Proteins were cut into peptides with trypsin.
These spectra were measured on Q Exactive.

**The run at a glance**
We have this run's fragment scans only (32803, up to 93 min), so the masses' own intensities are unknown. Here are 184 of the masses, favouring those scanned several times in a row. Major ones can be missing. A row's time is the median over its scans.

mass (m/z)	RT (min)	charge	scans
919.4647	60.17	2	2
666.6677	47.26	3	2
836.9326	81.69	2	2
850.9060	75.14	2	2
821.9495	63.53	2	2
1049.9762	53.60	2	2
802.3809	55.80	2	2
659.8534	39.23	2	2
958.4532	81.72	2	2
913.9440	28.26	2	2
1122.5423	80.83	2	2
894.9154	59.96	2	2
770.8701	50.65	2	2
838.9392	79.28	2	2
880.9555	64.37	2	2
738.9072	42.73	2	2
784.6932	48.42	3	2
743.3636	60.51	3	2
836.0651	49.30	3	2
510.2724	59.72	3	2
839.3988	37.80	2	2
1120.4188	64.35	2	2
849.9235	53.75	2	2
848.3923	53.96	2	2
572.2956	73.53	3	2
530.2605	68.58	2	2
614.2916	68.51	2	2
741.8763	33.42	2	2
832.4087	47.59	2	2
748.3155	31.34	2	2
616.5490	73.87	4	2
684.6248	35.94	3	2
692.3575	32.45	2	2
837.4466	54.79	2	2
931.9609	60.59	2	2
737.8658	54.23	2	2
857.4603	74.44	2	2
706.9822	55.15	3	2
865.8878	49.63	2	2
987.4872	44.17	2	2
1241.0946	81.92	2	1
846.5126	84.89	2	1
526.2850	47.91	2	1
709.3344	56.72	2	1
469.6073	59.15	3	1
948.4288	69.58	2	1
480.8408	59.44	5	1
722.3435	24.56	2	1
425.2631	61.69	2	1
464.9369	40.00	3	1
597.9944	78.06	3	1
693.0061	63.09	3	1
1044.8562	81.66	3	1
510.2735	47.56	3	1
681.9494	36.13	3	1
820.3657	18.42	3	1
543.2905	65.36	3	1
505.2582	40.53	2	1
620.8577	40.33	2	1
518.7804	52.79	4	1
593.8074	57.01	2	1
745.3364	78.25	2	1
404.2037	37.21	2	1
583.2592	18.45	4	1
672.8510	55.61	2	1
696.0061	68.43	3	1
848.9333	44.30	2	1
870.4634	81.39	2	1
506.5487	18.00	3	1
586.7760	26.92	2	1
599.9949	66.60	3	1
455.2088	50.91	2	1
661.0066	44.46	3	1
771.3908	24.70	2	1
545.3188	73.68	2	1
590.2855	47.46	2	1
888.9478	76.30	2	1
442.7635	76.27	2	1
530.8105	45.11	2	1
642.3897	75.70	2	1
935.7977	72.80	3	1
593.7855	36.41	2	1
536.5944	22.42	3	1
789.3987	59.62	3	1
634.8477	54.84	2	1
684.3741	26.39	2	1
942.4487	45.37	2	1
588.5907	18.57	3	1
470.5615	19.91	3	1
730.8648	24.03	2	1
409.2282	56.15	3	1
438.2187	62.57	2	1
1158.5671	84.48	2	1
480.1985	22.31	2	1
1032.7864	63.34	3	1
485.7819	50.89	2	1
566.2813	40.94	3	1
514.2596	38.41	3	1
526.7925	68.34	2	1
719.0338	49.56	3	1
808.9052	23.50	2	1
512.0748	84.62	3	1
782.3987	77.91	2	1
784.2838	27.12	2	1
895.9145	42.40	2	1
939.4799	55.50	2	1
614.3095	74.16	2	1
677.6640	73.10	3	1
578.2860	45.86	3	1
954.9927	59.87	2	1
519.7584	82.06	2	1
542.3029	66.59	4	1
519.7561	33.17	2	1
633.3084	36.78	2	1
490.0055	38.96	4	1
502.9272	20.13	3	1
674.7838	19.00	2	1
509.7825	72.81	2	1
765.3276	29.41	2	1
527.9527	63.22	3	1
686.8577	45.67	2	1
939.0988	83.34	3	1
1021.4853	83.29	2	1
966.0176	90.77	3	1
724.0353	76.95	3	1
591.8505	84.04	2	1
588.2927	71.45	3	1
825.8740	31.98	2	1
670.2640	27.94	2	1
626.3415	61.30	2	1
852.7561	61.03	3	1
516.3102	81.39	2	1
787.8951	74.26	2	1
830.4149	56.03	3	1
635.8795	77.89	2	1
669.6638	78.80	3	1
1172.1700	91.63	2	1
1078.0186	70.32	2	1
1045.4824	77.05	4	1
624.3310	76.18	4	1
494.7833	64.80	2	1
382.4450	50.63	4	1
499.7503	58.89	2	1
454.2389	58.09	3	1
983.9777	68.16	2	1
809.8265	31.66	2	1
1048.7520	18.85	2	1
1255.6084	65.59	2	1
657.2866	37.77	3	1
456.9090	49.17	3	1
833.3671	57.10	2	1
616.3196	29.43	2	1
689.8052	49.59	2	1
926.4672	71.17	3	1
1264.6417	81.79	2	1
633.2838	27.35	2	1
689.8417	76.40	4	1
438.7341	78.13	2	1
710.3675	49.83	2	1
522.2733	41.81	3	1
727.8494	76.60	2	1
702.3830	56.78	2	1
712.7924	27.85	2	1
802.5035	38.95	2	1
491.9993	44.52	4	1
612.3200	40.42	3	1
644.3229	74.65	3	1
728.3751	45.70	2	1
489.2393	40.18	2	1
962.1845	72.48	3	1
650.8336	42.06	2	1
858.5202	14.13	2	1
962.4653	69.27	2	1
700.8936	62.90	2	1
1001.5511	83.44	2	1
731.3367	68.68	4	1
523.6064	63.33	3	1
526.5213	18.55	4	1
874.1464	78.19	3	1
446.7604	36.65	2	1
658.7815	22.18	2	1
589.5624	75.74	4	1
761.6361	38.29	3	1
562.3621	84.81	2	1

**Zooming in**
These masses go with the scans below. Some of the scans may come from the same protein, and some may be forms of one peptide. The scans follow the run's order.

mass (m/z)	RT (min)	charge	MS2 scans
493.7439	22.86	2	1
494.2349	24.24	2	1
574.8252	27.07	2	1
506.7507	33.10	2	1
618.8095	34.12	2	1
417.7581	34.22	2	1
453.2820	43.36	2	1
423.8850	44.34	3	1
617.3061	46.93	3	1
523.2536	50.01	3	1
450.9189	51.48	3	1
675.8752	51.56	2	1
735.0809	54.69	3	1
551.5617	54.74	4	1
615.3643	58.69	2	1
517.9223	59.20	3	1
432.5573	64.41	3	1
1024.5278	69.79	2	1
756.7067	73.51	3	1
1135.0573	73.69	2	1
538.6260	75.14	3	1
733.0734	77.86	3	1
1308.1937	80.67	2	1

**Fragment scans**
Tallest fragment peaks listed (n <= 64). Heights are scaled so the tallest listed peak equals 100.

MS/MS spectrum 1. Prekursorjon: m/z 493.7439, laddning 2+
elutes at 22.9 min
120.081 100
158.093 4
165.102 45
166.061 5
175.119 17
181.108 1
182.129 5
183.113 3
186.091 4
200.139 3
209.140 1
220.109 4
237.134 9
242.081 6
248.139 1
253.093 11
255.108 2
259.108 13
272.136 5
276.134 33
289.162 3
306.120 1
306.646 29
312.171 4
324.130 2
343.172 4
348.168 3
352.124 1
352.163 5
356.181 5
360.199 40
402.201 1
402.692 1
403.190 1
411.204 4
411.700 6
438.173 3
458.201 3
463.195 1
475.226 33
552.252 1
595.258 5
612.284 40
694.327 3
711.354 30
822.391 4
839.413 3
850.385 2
Peak identities:
* 175.119 = y1 +R
* 289.162 = y2 +N
* 360.199 = y3 +A
* 475.226 = y4 +D
* 612.284 = y5 +H
* 306.646 = y5^2+
* 711.354 = y6 +V
* 356.181 = y6^2+
* 839.413 = y7 +Q
* 276.134 = b2 +FQ
* 158.093 = y1-NH3
* 272.136 = y2-NH3
* 343.172 = y3-NH3
* 458.201 = y4-NH3
* 595.258 = y5-NH3
* 694.327 = y6-NH3
* 822.391 = y7-NH3
* 411.204 = y7-H2O^2+
* 411.700 = y7-NH3^2+
* 259.108 = b2-NH3
* 248.139 = a2
* 209.140 = VH-CO internal
* 237.134 = VH internal
* 253.093 = HD internal
* 324.130 = HDA internal
* 352.163 = VHD internal
* 438.173 = HDAN internal
* 120.081 = immonium F
Suggested sequence: FQVHDANR (very strong, 99%)

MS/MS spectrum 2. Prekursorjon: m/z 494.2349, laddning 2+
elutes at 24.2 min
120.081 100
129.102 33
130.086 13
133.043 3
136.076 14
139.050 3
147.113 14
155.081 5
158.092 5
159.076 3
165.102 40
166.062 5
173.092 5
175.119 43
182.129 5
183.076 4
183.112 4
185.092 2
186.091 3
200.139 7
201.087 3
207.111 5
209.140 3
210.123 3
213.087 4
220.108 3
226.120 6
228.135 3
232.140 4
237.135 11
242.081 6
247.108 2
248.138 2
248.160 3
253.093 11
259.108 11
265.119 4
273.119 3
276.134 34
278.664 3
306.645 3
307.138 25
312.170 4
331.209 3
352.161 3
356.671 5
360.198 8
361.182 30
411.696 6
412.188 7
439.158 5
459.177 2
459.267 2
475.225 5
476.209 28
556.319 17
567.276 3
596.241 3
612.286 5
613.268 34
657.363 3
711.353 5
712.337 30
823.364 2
Against scan 1, this peptide measures about 0.98 Da heavier. The peaks in common include scan 1's b2 and y1. Moved by the same mass, divided by the ion's charge: scan 1's y3 to 361.182, y4 to 476.209, y5 to 613.268, y5^2+ to 307.138, y6 to 712.337.
Peak identities:
* 175.119 = y1 +R
* 361.182 = y3 +AN[Deamidated]
* 476.209 = y4 +D
* 613.268 = y5 +H
* 307.138 = y5^2+
* 712.337 = y6 +V
* 356.671 = y6^2+
* 276.134 = b2 +FQ
* 158.092 = y1-NH3
* 273.119 = y2-NH3
* 596.241 = y5-NH3
* 823.364 = y7-NH3
* 411.696 = y7-H2O^2+
* 412.188 = y7-NH3^2+
* 259.108 = b2-NH3
* 248.138 = a2
* 200.139 = QV-CO internal
* 209.140 = VH-CO internal
* 228.135 = QV internal
* 237.135 = VH internal
* 253.093 = HD internal
* 352.161 = VHD internal
* 439.158 = HDAN[Deamidated] internal
* 120.081 = immonium F
Suggested sequence: FQVHDAN[Deamidated]R (very strong, 99%)

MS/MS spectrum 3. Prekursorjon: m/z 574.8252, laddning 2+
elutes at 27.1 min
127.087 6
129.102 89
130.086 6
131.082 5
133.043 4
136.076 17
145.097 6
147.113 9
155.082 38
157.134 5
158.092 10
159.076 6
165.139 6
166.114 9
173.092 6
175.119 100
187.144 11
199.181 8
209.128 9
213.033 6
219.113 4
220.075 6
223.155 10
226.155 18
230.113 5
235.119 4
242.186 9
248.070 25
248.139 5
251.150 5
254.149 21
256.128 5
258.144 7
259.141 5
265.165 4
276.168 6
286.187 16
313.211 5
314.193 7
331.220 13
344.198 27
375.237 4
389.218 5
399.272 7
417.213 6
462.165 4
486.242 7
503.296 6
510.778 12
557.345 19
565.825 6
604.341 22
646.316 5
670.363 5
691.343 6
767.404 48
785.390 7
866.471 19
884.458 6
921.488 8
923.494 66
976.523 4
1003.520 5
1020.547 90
Peak identities:
* 175.119 = y1 +R
* 276.168 = y2 +T
* 375.237 = y3 +V
* 503.296 = y4 +Q
* 604.341 = y5 +T
* 767.404 = y6 +Y
* 866.471 = y7 +V
* 923.494 = y8 +G
* 1020.547 = y9 +P
* 510.778 = y9^2+
* 226.155 = b2 +KP
* 158.092 = y1-NH3
* 259.141 = y2-NH3
* 1003.520 = y9-NH3
* 209.128 = b2-NH3
* 265.165 = b3-H2O
* 565.825 = precursor-H2O^2+
* 127.087 = PG-CO internal
* 155.082 = PG internal
* 230.113 = TQ internal
* 254.149 = PGV internal
* 417.213 = PGVY internal
* 646.316 = PGVYTQ internal
* 136.076 = immonium Y
Suggested sequence: KPGVYTQVTR (very strong, 99%)

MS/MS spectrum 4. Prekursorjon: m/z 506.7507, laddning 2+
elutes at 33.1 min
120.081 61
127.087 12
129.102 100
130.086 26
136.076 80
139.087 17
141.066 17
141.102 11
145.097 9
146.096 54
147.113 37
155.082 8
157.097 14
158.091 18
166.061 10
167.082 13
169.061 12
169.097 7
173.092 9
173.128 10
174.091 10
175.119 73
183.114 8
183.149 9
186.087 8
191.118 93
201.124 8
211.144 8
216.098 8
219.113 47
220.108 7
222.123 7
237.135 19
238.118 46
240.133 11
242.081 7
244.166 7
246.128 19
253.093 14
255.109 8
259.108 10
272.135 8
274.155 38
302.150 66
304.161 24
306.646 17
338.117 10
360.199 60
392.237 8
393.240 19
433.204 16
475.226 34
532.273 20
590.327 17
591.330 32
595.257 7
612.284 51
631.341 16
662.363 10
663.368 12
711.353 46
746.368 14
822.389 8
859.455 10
Relative to scan 1, the neutral mass is about 26.01 Da heavier. Recurring here: that scan's y1, y3, y4, y5, y5^2+ and y6. Shifted by that mass: scan 1's b2 to 302.150.
Peak identities:
* 175.119 = y1 +R
* 360.199 = y3 +AN
* 475.226 = y4 +D
* 238.118 = y4^2+
* 612.284 = y5 +H
* 306.646 = y5^2+
* 711.353 = y6 +V
* 174.091 = b1 +[Delta:H(2)C(2)]-F
* 302.150 = b2 +Q
* 158.091 = y1-NH3
* 272.135 = y2-NH3
* 595.257 = y5-NH3
* 822.389 = y7-NH3
* 146.096 = a1
* 274.155 = a2
* 120.081 = immonium F
Suggested sequence: [Delta:H(2)C(2)]-FQVHDANR (strong, 90%)

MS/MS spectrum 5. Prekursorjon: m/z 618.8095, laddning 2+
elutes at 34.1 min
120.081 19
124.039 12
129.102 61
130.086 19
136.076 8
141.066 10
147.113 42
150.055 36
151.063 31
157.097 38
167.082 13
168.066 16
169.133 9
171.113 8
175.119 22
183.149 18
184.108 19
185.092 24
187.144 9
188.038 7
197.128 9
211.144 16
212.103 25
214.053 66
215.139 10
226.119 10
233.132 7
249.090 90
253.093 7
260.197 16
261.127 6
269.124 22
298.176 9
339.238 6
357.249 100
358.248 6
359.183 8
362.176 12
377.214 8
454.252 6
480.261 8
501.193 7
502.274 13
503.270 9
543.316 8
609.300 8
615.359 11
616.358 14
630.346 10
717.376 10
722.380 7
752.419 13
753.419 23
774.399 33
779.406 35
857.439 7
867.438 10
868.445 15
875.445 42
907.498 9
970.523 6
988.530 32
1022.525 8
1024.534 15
Peak identities:
* 147.113 = y1 +K
* 260.197 = y2 +L
* 357.249 = y3 +P
* 543.316 = y5 +GE
* 630.346 = y6 +S
* 717.376 = y7 +S
* 774.399 = y8 +G
* 875.445 = y9 +T
* 988.530 = y10 +L
* 249.090 = b2 +TM[Oxidation]
* 362.176 = b3 +L
* 129.102 = y1-H2O
* 130.086 = y1-NH3
* 339.238 = y3-H2O
* 857.439 = y9-H2O
* 970.523 = y10-H2O
* 185.092 = b2-CH4SO
* 298.176 = b3-CH4SO
Suggested sequence: TM[Oxidation]LTGSSGEPLK (very strong, 99%)

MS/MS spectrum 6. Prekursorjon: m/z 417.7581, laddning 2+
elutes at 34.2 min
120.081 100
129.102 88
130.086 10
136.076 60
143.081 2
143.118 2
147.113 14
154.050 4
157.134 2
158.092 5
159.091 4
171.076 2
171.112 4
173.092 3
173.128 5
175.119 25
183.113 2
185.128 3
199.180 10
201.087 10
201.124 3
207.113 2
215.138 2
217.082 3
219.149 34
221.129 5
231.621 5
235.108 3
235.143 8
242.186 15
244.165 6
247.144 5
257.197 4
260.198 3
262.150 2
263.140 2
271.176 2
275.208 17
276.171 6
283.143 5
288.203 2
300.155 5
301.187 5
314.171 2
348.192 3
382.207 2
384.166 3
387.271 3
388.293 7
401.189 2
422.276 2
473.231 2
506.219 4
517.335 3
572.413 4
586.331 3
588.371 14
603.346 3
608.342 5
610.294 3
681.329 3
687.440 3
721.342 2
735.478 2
Peak identities:
* 147.113 = y1 +K
* 275.208 = y2 +K
* 388.293 = y3 +I
* 588.371 = y5 +EA
* 687.440 = y6 +V
* 247.144 = b2 +FV
* 129.102 = y1-H2O
* 130.086 = y1-NH3
* 257.197 = y2-H2O
* 219.149 = a2
* 348.192 = a3
* 300.155 = VEA internal
* 314.171 = EAI internal
* 120.081 = immonium F
Suggested sequence: FVEAIKK (strong, 95%)

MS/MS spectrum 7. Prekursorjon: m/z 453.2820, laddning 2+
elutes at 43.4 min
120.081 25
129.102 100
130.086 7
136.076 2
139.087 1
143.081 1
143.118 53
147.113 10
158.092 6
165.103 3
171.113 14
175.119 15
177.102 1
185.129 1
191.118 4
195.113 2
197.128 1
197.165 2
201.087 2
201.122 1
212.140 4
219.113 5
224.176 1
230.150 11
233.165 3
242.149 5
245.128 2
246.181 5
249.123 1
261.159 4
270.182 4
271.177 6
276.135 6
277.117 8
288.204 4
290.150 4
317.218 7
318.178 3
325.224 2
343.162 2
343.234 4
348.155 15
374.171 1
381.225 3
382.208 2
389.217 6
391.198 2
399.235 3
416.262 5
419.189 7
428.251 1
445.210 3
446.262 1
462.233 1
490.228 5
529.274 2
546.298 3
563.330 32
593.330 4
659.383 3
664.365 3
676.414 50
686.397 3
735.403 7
Peak identities:
* 175.119 = y1 +R
* 288.204 = y2 +L
* 416.262 = y3 +Q
* 563.330 = y4 +F
* 676.414 = y5 +I
* 230.150 = b2 +TK
* 343.234 = b3 +I
* 158.092 = y1-NH3
* 271.177 = y2-NH3
* 399.235 = y3-NH3
* 546.298 = y4-NH3
* 659.383 = y5-NH3
* 212.140 = b2-H2O
* 325.224 = b3-H2O
* 389.217 = IFQ internal
* 120.081 = immonium F
Suggested sequence: TKIFQLR (strong, 85%) / other (very weak, 15%)
Another precursor seems to contribute: AVAAFEAVK [z=2] - y1 147.113, b2 171.113, b3 242.149, y2 246.181, y3 317.218, y4 446.262, y5 593.330, y6 664.365, y7 735.403

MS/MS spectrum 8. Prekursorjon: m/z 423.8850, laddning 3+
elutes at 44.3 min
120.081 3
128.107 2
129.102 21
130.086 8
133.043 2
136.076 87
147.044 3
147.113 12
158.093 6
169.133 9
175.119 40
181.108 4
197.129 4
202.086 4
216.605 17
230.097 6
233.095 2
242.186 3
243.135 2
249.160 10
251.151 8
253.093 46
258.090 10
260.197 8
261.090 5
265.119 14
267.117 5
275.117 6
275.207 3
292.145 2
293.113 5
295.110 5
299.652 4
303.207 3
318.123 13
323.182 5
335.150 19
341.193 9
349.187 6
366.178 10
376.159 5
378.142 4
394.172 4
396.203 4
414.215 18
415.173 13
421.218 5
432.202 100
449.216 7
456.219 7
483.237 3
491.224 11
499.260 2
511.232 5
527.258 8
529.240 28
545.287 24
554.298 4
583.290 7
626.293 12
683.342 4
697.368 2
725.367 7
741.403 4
Peak identities:
* 175.119 = y1 +R
* 335.150 = y2 +C[Carbamidomethyl]
* 432.202 = y3 +P
* 216.605 = y3^2+
* 545.287 = y4 +L
* 741.403 = y6 +PV
* 414.215 = b3 +YLH
* 529.240 = b4 +D
* 626.293 = b5 +P
* 725.367 = b6 +V
* 158.093 = y1-NH3
* 318.123 = y2-NH3
* 415.173 = y3-NH3
* 396.203 = b3-H2O
* 511.232 = b4-H2O
* 249.160 = a2
* 697.368 = a6
* 169.133 = PV-CO internal
* 197.129 = PV internal
* 230.097 = PC[Carbamidomethyl]-CO internal
* 251.151 = LH internal
* 253.093 = HD internal
* 258.090 = PC[Carbamidomethyl] internal
* 366.178 = LHD internal
* 449.216 = HDPV internal
* 133.043 = immonium C(cam)
* 136.076 = immonium Y
Suggested sequence: YLHDPVLPC[Carbamidomethyl]R (very strong, 99%)

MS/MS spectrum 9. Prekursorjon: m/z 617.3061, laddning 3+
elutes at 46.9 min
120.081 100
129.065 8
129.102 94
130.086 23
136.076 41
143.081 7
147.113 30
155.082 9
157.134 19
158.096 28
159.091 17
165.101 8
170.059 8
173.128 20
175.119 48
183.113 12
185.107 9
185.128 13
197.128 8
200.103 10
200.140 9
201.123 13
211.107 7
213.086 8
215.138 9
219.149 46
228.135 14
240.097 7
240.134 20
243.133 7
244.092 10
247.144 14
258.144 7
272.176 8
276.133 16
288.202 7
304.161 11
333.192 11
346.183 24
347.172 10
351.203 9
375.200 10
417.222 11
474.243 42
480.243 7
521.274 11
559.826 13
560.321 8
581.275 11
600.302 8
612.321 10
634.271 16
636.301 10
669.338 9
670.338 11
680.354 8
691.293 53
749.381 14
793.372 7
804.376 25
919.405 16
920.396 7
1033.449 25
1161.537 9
Peak identities:
* 175.119 = y1 +R
* 346.183 = y4 +GGG
* 417.222 = y5 +A
* 474.243 = y6 +G
* 634.271 = y7 +C[Carbamidomethyl]
* 691.293 = y8 +G
* 804.376 = y9 +L
* 919.405 = y10 +D
* 1033.449 = y11 +N
* 1161.537 = y12 +K
* 581.275 = y12^2+
* 247.144 = b2 +VF
* 375.200 = b3 +Q
* 793.372 = y16-NH3^2+
* 219.149 = a2
* 129.065 = GA internal
* 157.134 = AL-CO internal
* 185.128 = AL internal
* 200.103 = QA internal
* 215.138 = LE-CO internal
* 240.134 = EK-H2O internal
* 243.133 = LE internal
* 258.144 = EK internal
* 276.133 = FQ internal
* 347.172 = FQA internal
* 120.081 = immonium F
Suggested sequence: VFQALEKNDLGC[Carbamidomethyl]GAGGGR via the M+1 peak (very strong, 99%)

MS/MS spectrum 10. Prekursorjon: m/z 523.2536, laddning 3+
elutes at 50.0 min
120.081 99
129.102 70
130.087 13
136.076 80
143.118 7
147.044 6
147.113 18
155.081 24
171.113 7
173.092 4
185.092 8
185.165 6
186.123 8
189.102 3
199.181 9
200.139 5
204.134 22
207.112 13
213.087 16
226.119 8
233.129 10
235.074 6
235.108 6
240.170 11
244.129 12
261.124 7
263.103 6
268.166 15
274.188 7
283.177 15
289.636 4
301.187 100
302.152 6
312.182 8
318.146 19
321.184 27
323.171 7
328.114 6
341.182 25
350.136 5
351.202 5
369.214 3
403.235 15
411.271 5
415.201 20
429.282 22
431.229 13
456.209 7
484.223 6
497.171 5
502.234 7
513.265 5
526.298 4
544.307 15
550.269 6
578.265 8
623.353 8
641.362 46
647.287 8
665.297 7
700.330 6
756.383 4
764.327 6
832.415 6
Peak identities:
* 147.113 = y1 +K
* 204.134 = y2 +G
* 301.187 = y3 +P
* 429.282 = y4 +K
* 544.307 = y5 +D
* 641.362 = y6 +P
* 321.184 = y6^2+
* 756.383 = y7 +D
* 261.124 = b2 +YP
* 318.146 = b3 +G
* 431.229 = b4 +I
* 578.265 = b5 +M[Oxidation]
* 665.297 = b6 +S
* 129.102 = y1-H2O
* 130.087 = y1-NH3
* 186.123 = y2-H2O
* 283.177 = y3-H2O
* 411.271 = y4-H2O
* 526.298 = y5-H2O
* 623.353 = y6-H2O
* 312.182 = y6-H2O^2+
* 647.287 = b6-H2O
* 233.129 = a2
* 403.235 = a4
* 550.269 = a5
* 143.118 = GI-CO internal
* 155.081 = PG internal
* 171.113 = GI internal
* 185.092 = DP-CO internal
* 207.112 = SF-CO internal
* 213.087 = DP internal
* 235.074 = M[Oxidation]S internal
* 235.108 = SF internal
* 244.129 = DK internal
* 263.103 = FD internal
* 268.166 = PGI internal
* 328.114 = DPD internal
* 341.182 = PDK internal
* 350.136 = SFD internal
* 415.201 = PGIM[Oxidation] internal
* 456.209 = DPDK internal
* 497.171 = M[Oxidation]SFD internal
* 502.234 = PGIM[Oxidation]S internal
* 120.081 = immonium F
* 136.076 = immonium Y
Suggested sequence: YPGIM[Oxidation]SFDPDKPGK (strong, 95%)

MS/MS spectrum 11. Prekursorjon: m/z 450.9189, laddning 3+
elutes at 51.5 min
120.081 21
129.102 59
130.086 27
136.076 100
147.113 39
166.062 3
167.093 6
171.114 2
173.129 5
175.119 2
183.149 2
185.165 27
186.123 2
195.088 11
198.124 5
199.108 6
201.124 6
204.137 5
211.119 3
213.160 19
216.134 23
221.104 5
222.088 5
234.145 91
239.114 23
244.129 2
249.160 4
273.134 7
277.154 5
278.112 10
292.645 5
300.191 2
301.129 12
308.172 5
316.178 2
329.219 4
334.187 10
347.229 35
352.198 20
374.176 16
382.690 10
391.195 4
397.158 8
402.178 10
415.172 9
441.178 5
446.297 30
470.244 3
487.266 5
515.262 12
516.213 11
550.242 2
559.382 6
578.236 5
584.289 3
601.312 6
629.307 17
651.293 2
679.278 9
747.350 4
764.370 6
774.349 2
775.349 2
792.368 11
Peak identities:
* 147.113 = y1 +K
* 234.145 = y2 +S
* 347.229 = y3 +L
* 446.297 = y4 +V
* 559.382 = y5 +L
* 352.198 = b3 +ITH
* 515.262 = b4 +Y
* 629.307 = b5 +N
* 792.368 = b6 +Y
* 129.102 = y1-H2O
* 130.086 = y1-NH3
* 216.134 = y2-H2O
* 329.219 = y3-H2O
* 334.187 = b3-H2O
* 775.349 = b6-NH3
* 487.266 = a4
* 601.312 = a5
* 764.370 = a6
* 173.129 = LS-CO internal
* 185.165 = LV-CO internal
* 201.124 = LS internal
* 211.119 = TH-CO internal
* 213.160 = LV internal
* 221.104 = TH-H2O internal
* 239.114 = TH internal
* 249.160 = YL-CO internal
* 273.134 = HY-CO internal
* 277.154 = YL internal
* 278.112 = YN internal
* 300.191 = VLS internal
* 301.129 = HY internal
* 391.195 = NYL internal
* 402.178 = THY internal
* 415.172 = HYN internal
* 441.178 = YNY internal
* 578.236 = HYNY internal
* 136.076 = immonium Y
Suggested sequence: ITHYNYLVLSK (very strong, 99%)

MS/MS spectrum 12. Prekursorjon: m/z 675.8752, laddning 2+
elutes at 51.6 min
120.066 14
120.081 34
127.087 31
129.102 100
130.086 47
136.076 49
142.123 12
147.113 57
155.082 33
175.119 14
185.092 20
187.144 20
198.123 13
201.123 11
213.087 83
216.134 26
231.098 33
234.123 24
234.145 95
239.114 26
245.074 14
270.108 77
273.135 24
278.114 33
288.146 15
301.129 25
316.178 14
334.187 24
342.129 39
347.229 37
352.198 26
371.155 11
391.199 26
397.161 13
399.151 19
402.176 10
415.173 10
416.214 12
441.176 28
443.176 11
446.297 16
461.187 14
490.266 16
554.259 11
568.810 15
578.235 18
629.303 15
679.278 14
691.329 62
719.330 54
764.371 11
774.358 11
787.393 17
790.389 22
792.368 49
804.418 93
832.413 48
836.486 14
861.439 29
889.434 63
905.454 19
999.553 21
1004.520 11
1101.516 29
The same neutral mass as scan 11, at another charge and at about the same time. Shared peaks include that scan's b3, b5, b6, y1, y2, y3 and y4.
Peak identities:
* 147.113 = y1 +K
* 234.145 = y2 +S
* 347.229 = y3 +L
* 446.297 = y4 +V
* 836.486 = y7 +NYL
* 999.553 = y8 +Y
* 568.810 = y9^2+ +H
* 352.198 = b3 +ITH
* 629.303 = b5 +YN
* 792.368 = b6 +Y
* 905.454 = b7 +L
* 1004.520 = b8 +V
* 129.102 = y1-H2O
* 130.086 = y1-NH3
* 216.134 = y2-H2O
* 334.187 = b3-H2O
* 774.358 = b6-H2O
* 187.144 = a2
* 764.371 = a6
* 391.199 = NYL internal
* 402.176 = THY internal
* 415.173 = HYN internal
* 441.176 = YNY internal
* 490.266 = NYLV internal
* 554.259 = YNYL internal
* 578.235 = HYNY internal
* 136.076 = immonium Y
Suggested sequence: ITHYNYLVLSK (very strong, 99%)

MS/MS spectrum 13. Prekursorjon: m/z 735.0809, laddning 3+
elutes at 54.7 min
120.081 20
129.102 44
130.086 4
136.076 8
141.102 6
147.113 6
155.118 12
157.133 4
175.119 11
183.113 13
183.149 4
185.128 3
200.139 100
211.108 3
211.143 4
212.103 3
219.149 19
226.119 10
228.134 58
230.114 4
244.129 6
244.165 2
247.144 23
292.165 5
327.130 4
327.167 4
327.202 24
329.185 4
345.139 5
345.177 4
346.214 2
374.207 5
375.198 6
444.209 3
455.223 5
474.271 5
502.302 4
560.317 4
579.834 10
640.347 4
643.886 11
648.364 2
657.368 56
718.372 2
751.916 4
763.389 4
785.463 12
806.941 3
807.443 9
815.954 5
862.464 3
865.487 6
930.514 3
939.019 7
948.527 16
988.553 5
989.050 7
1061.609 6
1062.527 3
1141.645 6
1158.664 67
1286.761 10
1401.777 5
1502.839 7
Peak identities:
* 175.119 = y1 +R
* 560.317 = y5
* 657.368 = y6 +P
* 329.185 = y6^2+
* 785.463 = y7 +K
* 948.527 = y8 +Y
* 1061.609 = y9 +I
* 1158.664 = y10 +P
* 579.834 = y10^2+
* 1286.761 = y11 +K
* 643.886 = y11^2+
* 1401.777 = y12 +D
* 1502.839 = y13 +T
* 751.916 = y13^2+
* 815.954 = y14^2+ +Q
* 865.487 = y15^2+ +V
* 939.019 = y16^2+ +F
* 988.553 = y17^2+ +V
* 228.134 = b2 +NI
* 327.202 = b3 +V
* 474.271 = b4 +F
* 640.347 = y6-NH3
* 930.514 = y8-H2O
* 1141.645 = y10-NH3
* 806.941 = y14-H2O^2+
* 807.443 = y14-NH3^2+
* 211.108 = b2-NH3
* 200.139 = a2
* 183.149 = PI-CO internal
* 211.143 = PI internal
* 212.103 = QT-H2O internal
* 219.149 = VF-CO internal
* 230.114 = QT internal
* 244.129 = DK internal
* 247.144 = VF internal
* 292.165 = YK internal
* 327.130 = QTD-H2O internal
* 327.167 = TDK-H2O internal
* 345.139 = QTD internal
* 345.177 = TDK internal
* 346.214 = VFV internal
* 374.207 = PIY internal
* 444.209 = VQTD internal
* 502.302 = KPIY internal
* 120.081 = immonium F
* 136.076 = immonium Y
* 989.050 = y17^2+ 13C
Suggested sequence: NIVFVQTDKPIYKPGQTVR (very strong, 99%)

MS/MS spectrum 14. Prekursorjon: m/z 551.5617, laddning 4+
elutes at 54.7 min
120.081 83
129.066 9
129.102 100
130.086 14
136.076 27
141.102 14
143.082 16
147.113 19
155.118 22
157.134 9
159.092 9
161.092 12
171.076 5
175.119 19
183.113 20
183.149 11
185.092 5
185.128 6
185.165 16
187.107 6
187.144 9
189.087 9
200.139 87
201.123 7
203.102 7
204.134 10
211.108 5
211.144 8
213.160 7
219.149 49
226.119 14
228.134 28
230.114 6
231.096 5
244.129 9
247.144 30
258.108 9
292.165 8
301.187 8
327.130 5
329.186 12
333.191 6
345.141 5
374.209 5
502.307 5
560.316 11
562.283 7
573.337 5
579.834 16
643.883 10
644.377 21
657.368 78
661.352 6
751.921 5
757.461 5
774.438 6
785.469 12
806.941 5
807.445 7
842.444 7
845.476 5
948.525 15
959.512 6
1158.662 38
Same neutral mass as scan 13, at another charge and at about the same time. Recurring here: scan 13's y6, y6^2+, y7, y8, y10, y10^2+, y11^2+ and y13^2+.
Peak identities:
* 175.119 = y1 +R
* 560.316 = y5
* 657.368 = y6 +P
* 329.186 = y6^2+
* 785.469 = y7 +K
* 948.525 = y8 +Y
* 1158.662 = y10 +PI
* 579.834 = y10^2+
* 643.883 = y11^2+ +K
* 751.921 = y13^2+ +TD
* 228.134 = b2 +NI
* 573.337 = b5 +VFV
* 806.941 = y14-H2O^2+
* 211.108 = b2-NH3
* 200.139 = a2
* 183.113 = TV-H2O internal
* 183.149 = PI-CO internal
* 185.165 = IV-CO internal
* 201.123 = TV internal
* 211.144 = PI internal
* 213.160 = IV internal
* 219.149 = VF-CO internal
* 230.114 = QT internal
* 244.129 = DK internal
* 247.144 = VF internal
* 292.165 = YK internal
* 327.130 = QTD-H2O internal
* 345.141 = QTD internal
* 374.209 = PIY internal
* 120.081 = immonium F
* 136.076 = immonium Y
* 807.445 = y14-H2O^2+ 13C
Suggested sequence: NIVFVQTDKPIYKPGQTVR (very strong, 99%)

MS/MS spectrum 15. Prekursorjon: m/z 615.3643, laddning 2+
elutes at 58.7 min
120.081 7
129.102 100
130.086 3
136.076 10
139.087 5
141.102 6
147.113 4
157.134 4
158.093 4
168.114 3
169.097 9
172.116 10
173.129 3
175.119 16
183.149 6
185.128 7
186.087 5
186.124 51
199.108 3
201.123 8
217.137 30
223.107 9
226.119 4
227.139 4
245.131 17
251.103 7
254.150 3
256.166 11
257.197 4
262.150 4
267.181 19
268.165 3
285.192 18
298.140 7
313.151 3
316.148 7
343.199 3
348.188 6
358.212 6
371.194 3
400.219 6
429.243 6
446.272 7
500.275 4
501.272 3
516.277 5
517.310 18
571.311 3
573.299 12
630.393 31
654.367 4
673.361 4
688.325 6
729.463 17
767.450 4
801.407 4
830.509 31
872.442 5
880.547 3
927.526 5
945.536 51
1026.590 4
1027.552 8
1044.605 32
Peak identities:
* 175.119 = y1 +R
* 262.150 = y2 +S
* 446.272 = y4 +AL
* 517.310 = y5 +A
* 630.393 = y6 +I
* 729.463 = y7 +V
* 830.509 = y8 +T
* 945.536 = y9 +D
* 1044.605 = y10 +V
* 186.124 = b2 +GK
* 285.192 = b3 +V
* 400.219 = b4 +D
* 501.272 = b5 +T
* 158.093 = y1-NH3
* 358.212 = y3-NH3
* 429.243 = y4-NH3
* 927.526 = y9-H2O
* 1026.590 = y10-H2O
* 168.114 = b2-H2O
* 169.097 = b2-NH3
* 267.181 = b3-H2O
* 268.165 = b3-NH3
* 257.197 = a3
* 157.134 = IA-CO internal
* 173.129 = TV-CO internal
* 185.128 = IA internal
* 201.123 = TV internal
* 256.166 = IAA internal
* 298.140 = VDT-H2O internal
* 316.148 = VDT internal
* 343.199 = KVD internal
Suggested sequence: GKVDTVIAALSR (very strong, 99%)

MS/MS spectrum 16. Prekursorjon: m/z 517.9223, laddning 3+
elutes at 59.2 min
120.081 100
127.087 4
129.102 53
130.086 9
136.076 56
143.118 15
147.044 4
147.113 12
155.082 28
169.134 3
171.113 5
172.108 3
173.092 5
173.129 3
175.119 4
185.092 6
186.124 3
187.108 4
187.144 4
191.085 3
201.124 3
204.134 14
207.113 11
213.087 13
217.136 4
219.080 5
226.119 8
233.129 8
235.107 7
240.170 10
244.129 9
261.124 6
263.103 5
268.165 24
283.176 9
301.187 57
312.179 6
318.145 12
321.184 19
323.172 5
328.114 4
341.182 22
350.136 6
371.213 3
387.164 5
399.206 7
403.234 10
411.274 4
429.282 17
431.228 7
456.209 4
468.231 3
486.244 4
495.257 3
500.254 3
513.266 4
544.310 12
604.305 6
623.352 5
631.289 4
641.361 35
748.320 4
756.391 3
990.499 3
Relative to scan 10, the neutral mass is about 15.99 Da lighter. The peaks in common include scan 10's y1, y2, y3, y4, y5, y6, y6^2+ and y7.
Peak identities:
* 147.113 = y1 +K
* 204.134 = y2 +G
* 301.187 = y3 +P
* 429.282 = y4 +K
* 544.310 = y5 +D
* 641.361 = y6 +P
* 321.184 = y6^2+
* 756.391 = y7 +D
* 261.124 = b2 +YP
* 318.145 = b3 +G
* 431.228 = b4 +I
* 129.102 = y1-H2O
* 130.086 = y1-NH3
* 186.124 = y2-H2O
* 187.108 = y2-NH3
* 283.176 = y3-H2O
* 411.274 = y4-H2O
* 623.352 = y6-H2O
* 312.179 = y6-H2O^2+
* 631.289 = b6-H2O
* 233.129 = a2
* 403.234 = a4
* 127.087 = PG-CO internal
* 143.118 = GI-CO internal
* 155.082 = PG internal
* 171.113 = GI internal
* 185.092 = DP-CO internal
* 191.085 = MS-CO internal
* 207.113 = SF-CO internal
* 213.087 = DP internal
* 219.080 = MS internal
* 235.107 = SF internal
* 244.129 = DK internal
* 263.103 = FD internal
* 268.165 = PGI internal
* 328.114 = DPD internal
* 341.182 = PDK internal
* 350.136 = SFD internal
* 399.206 = PGIM internal
* 456.209 = DPDK internal
* 495.257 = PDKPG internal
* 120.081 = immonium F
* 136.076 = immonium Y
Suggested sequence: YPGIMSFDPDKPGK (very strong, 99%)

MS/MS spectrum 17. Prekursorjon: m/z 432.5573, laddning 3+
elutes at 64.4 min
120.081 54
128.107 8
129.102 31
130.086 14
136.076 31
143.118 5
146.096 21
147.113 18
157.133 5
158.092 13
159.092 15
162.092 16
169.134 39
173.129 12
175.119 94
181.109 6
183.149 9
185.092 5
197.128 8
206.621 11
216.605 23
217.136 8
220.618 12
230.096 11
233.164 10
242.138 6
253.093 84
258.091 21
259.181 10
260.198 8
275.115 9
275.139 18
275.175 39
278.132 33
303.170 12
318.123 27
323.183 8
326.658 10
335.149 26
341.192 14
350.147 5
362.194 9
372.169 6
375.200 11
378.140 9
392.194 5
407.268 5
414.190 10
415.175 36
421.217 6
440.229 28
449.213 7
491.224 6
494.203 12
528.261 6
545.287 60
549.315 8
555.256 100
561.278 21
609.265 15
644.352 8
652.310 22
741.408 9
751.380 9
Compared with scan 8, the neutral mass is about 26.02 Da heavier. Recurring here: scan 8's y1, y2, y3^2+, y4 and y6. Moved by the same mass: scan 8's b3 to 440.229, b4 to 555.256, b5 to 652.310, b6 to 751.380.
Peak identities:
* 175.119 = y1 +R
* 335.149 = y2 +C[Carbamidomethyl]
* 216.605 = y3^2+ +P
* 545.287 = y4 +L
* 644.352 = y5 +V
* 741.408 = y6 +P
* 303.170 = b2 +[Delta:H(2)C(2)]-YL
* 440.229 = b3 +H
* 220.618 = b3^2+
* 555.256 = b4 +D
* 278.132 = b4^2+
* 652.310 = b5 +P
* 326.658 = b5^2+
* 751.380 = b6 +V
* 561.278 = b9^2+ +LPC[Carbamidomethyl]
* 158.092 = y1-NH3
* 318.123 = y2-NH3
* 414.190 = y3-H2O
* 415.175 = y3-NH3
* 528.261 = y4-NH3
* 162.092 = a1
* 275.175 = a2
* 169.134 = PV-CO internal
* 197.128 = PV internal
* 230.096 = PC[Carbamidomethyl]-CO internal
* 253.093 = HD internal
* 258.091 = PC[Carbamidomethyl] internal
* 350.147 = HDP internal
* 407.268 = PVLP internal
* 449.213 = HDPV internal
* 136.076 = immonium Y
Suggested sequence: [Delta:H(2)C(2)]-YLHDPVLPC[Carbamidomethyl]R (strong, 90%)

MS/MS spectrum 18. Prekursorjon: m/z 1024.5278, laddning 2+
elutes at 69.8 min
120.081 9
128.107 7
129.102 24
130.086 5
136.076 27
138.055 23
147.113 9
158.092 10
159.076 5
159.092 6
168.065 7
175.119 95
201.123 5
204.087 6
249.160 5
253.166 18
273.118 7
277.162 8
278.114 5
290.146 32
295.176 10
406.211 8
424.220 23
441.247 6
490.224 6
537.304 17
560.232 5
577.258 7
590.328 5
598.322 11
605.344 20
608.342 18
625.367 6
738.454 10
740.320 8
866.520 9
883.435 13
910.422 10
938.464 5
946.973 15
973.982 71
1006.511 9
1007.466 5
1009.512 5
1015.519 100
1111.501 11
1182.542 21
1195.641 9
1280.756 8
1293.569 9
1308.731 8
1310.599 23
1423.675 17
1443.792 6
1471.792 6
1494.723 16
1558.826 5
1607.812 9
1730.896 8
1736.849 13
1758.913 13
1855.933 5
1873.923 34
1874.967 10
Peak identities:
* 175.119 = y1 +R
* 290.146 = y2 +D
* 1310.599 = y10
* 1423.675 = y11 +L
* 1494.723 = y12 +A
* 625.367 = b6
* 738.454 = b7 +L
* 1758.913 = b15
* 1873.923 = b16 +D
* 158.092 = y1-NH3
* 273.118 = y2-NH3
* 1293.569 = y10-NH3
* 1874.967 = y15-NH3
* 537.304 = b5-NH3
* 608.342 = b6-NH3
* 1855.933 = b16-H2O
* 129.102 = a2
* 1015.519 = precursor-H2O^2+
* 120.081 = immonium F
* 159.092 = immonium W
Suggested sequence: VGQLRALWEETSFQLDR (moderate, 75%) / other (very weak, 25%)

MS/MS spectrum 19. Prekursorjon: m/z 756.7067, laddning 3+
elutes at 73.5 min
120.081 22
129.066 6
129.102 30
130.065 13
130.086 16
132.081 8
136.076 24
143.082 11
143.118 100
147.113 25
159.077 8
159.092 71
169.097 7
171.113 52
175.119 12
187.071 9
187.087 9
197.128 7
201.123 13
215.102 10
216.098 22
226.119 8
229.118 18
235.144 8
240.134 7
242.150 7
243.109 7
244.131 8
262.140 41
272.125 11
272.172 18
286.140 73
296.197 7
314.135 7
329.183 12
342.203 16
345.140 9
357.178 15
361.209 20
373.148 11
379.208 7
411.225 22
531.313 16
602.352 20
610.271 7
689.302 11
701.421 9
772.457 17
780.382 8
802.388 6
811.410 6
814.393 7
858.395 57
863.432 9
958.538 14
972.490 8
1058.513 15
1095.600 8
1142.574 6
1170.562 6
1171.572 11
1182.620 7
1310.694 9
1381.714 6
Peak identities:
* 147.113 = y1 +K
* 262.140 = y2 +D
* 361.209 = y3 +V
* 531.313 = y5 +GL
* 602.352 = y6 +A
* 701.421 = y7 +V
* 772.457 = y8 +A
* 958.538 = y9 +W
* 1095.600 = y10 +H
* 1182.620 = y11 +S
* 1310.694 = y13 +GA
* 1381.714 = y14 +A
* 863.432 = y17^2+ +SQE
* 171.113 = b2 +AV
* 286.140 = b3 +D
* 357.178 = b4 +A
* 129.102 = y1-H2O
* 130.086 = y1-NH3
* 244.131 = y2-H2O
* 811.410 = y16-NH3^2+
* 143.118 = a2
* 329.183 = a4
* 129.066 = AG internal
* 159.077 = AS internal
* 187.071 = DA internal
* 215.102 = VD internal
* 216.098 = SQ internal
* 242.150 = AVA internal
* 345.140 = SQE internal
* 373.148 = DAW internal
* 159.092 = immonium W
Suggested sequence: AVDAWSQEAGASHWAVAGLVDK (very strong, 99%)

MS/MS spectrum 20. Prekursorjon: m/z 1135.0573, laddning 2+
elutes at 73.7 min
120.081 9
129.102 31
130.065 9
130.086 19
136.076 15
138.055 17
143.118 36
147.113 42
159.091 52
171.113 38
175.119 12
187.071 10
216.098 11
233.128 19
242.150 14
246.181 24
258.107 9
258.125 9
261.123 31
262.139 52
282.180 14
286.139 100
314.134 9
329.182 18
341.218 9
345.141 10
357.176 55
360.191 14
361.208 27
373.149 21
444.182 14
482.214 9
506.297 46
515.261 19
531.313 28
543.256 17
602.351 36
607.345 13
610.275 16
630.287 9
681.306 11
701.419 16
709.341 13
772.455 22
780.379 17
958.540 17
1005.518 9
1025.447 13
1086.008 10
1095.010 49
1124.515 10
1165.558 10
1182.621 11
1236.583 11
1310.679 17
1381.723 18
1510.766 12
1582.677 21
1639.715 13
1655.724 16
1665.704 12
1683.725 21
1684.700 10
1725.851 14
Peak identities:
* 147.113 = y1 +K
* 262.139 = y2 +D
* 361.208 = y3 +V
* 531.313 = y5 +GL
* 602.351 = y6 +A
* 701.419 = y7 +V
* 772.455 = y8 +A
* 958.540 = y9 +W
* 1182.621 = y11 +SH
* 1310.679 = y13 +GA
* 1381.723 = y14 +A
* 1510.766 = y15 +E
* 1725.851 = y17 +SQ
* 171.113 = b2 +AV
* 286.139 = b3 +D
* 357.176 = b4 +A
* 543.256 = b5 +W
* 630.287 = b6 +S
* 129.102 = y1-H2O
* 130.086 = y1-NH3
* 143.118 = a2
* 329.182 = a4
* 515.261 = a5
* 187.071 = DA internal
* 216.098 = SQ internal
* 242.150 = AVA internal
* 258.107 = QE internal
* 258.125 = AW internal
* 341.218 = VAGL internal
* 345.141 = SQE internal
* 373.149 = DAW internal
* 482.214 = ASHW internal
* 159.091 = immonium W
Suggested sequence: AVDAWSQEAGASHWAVAGLVDK via the M+1 peak (very strong, 99%)

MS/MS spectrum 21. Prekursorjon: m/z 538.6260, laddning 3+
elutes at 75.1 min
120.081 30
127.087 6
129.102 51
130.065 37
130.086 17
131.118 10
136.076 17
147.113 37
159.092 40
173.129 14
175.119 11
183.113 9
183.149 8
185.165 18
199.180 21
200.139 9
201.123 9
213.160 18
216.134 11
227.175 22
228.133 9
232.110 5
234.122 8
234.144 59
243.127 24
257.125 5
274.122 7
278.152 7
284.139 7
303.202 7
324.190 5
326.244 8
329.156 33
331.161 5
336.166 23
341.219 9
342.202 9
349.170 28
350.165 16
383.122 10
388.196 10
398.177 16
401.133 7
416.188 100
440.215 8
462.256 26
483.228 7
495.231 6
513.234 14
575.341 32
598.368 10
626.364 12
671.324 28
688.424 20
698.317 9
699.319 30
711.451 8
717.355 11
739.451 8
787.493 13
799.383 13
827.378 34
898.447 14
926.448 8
Peak identities:
* 147.113 = y1 +K
* 234.144 = y2 +S
* 349.170 = y3 +D
* 462.256 = y4 +L
* 575.341 = y5 +L
* 688.424 = y6 +I
* 787.493 = y7 +V
* 329.156 = b3 +RGD
* 416.188 = b4 +S
* 257.125 = b5^2+ +P
* 699.319 = b6 +W
* 350.165 = b6^2+
* 827.378 = b7 +Q
* 926.448 = b8 +V
* 129.102 = y1-H2O
* 130.086 = y1-NH3
* 216.134 = y2-H2O
* 331.161 = y3-H2O
* 398.177 = b4-H2O
* 495.231 = b5-H2O
* 388.196 = a4
* 671.324 = a6
* 799.383 = a7
* 898.447 = a8
* 185.165 = VI-CO internal
* 199.180 = IL-CO internal
* 200.139 = QV-CO internal
* 213.160 = VI internal
* 227.175 = IL internal
* 228.133 = QV internal
* 284.139 = PW internal
* 326.244 = VIL internal
* 341.219 = QVI internal
* 342.202 = LLD internal
* 159.092 = immonium W
Suggested sequence: RGDSPWQVILLDSK (very strong, 99%)

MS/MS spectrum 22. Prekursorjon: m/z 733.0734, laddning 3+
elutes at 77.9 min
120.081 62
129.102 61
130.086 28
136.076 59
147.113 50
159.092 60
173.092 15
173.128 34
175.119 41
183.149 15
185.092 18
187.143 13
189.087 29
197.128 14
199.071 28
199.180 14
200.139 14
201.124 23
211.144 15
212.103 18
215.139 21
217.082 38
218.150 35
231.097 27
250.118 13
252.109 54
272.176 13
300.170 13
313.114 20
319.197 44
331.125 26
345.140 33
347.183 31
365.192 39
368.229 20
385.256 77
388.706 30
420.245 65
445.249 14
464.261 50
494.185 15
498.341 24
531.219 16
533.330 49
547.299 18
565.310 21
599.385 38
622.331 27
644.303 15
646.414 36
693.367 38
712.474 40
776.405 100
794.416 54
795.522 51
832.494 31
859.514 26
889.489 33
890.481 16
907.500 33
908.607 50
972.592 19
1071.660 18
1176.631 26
Peak identities:
* 147.113 = y1 +K
* 218.150 = y2 +A
* 319.197 = y3 +T
* 420.245 = y4 +T
* 533.330 = y5 +L
* 646.414 = y6 +L
* 832.494 = y7 +W
* 1176.631 = y10 +SEQ
* 252.109 = b2 +HN
* 365.192 = b3 +L
* 464.261 = b4 +V
* 565.310 = b5 +T
* 622.331 = b6 +G
* 693.367 = b7 +A
* 347.183 = b7^2+
* 794.416 = b8 +T
* 907.500 = b9 +L
* 129.102 = y1-H2O
* 130.086 = y1-NH3
* 200.139 = y2-H2O
* 201.124 = y2-NH3
* 547.299 = b5-H2O
* 776.405 = b8-H2O
* 388.706 = b8-H2O^2+
* 889.489 = b9-H2O
* 890.481 = b9-NH3
* 445.249 = b9-H2O^2+
* 173.092 = AT internal
* 187.143 = TL-CO internal
* 189.087 = SE-CO internal
* 197.128 = TL-H2O internal
* 199.071 = SE-H2O internal
* 215.139 = TL internal
* 217.082 = SE internal
* 272.176 = WL-CO internal
* 300.170 = WL internal
* 345.140 = SEQ internal
* 531.219 = SEQW internal
* 159.092 = immonium W
Suggested sequence: HNLVTGATLISEQWLLTTAK via the M+1 peak (very strong, 99%)

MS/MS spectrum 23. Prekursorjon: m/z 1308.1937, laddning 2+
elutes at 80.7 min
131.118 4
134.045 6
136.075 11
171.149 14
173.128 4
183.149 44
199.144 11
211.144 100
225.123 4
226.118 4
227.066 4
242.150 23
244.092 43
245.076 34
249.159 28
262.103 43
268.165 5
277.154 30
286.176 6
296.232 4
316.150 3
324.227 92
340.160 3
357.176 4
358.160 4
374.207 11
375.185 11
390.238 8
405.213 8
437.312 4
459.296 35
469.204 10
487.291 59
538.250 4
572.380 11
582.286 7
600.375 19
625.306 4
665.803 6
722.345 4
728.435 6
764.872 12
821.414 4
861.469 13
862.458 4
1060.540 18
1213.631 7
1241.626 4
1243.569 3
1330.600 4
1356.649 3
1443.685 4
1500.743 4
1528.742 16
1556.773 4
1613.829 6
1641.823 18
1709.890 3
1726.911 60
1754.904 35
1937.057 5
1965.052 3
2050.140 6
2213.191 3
Peak identities:
* 134.045 = y1 +D
* 262.103 = y2 +Q
* 375.185 = y3 +I
* 538.250 = y4 +Y
* 861.469 = y7 +PLL
* 199.144 = b2 +VV
* 286.176 = b3 +S
* 1060.540 = b9
* 1528.742 = b13
* 764.872 = b13^2+
* 1641.823 = b14 +L
* 821.414 = b14^2+
* 1754.904 = b15 +I
* 1965.052 = b17 +PL
* 244.092 = y2-H2O
* 245.076 = y2-NH3
* 357.176 = y3-H2O
* 358.160 = y3-NH3
* 268.165 = b3-H2O
* 171.149 = a2
* 1500.743 = a13
* 1613.829 = a14
* 1726.911 = a15
* 1937.057 = a17
* 316.150 = SLD internal
* 324.227 = LIP internal
* 340.160 = PQN internal
* 390.238 = LLY internal
* 405.213 = YIQ internal
* 437.312 = LIPL internal
* 469.204 = PQNE internal
* 487.291 = PLLY internal
* 582.286 = PQNEL internal
* 600.375 = PLLYI internal
* 728.435 = PLLYIQ internal
* 136.075 = immonium Y
Suggested sequence: VVSLDENFRPQNELIPLLYIQD (very strong, 99%)

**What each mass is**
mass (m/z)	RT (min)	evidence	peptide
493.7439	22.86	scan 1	FQVHDANR
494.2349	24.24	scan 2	FQVHDAN[Deamidated]R
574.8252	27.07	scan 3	KPGVYTQVTR
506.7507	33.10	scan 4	[Delta:H(2)C(2)]-FQVHDANR
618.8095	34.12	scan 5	TM[Oxidation]LTGSSGEPLK
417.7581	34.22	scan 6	FVEAIKK
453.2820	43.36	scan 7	TKIFQLR
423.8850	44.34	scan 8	YLHDPVLPC[Carbamidomethyl]R
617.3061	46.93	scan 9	VFQALEKNDLGC[Carbamidomethyl]GAGGGR via the M+1 peak
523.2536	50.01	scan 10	YPGIM[Oxidation]SFDPDKPGK
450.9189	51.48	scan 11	ITHYNYLVLSK
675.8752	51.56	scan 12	ITHYNYLVLSK
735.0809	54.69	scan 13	NIVFVQTDKPIYKPGQTVR
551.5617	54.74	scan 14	NIVFVQTDKPIYKPGQTVR
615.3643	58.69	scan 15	GKVDTVIAALSR
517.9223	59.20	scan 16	YPGIMSFDPDKPGK
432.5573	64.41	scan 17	[Delta:H(2)C(2)]-YLHDPVLPC[Carbamidomethyl]R
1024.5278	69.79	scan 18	VGQLRALWEETSFQLDR (uncertain)
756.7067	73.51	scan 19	AVDAWSQEAGASHWAVAGLVDK
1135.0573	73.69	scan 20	AVDAWSQEAGASHWAVAGLVDK via the M+1 peak
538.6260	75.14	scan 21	RGDSPWQVILLDSK
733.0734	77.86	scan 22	HNLVTGATLISEQWLLTTAK via the M+1 peak
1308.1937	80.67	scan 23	VVSLDENFRPQNELIPLLYIQD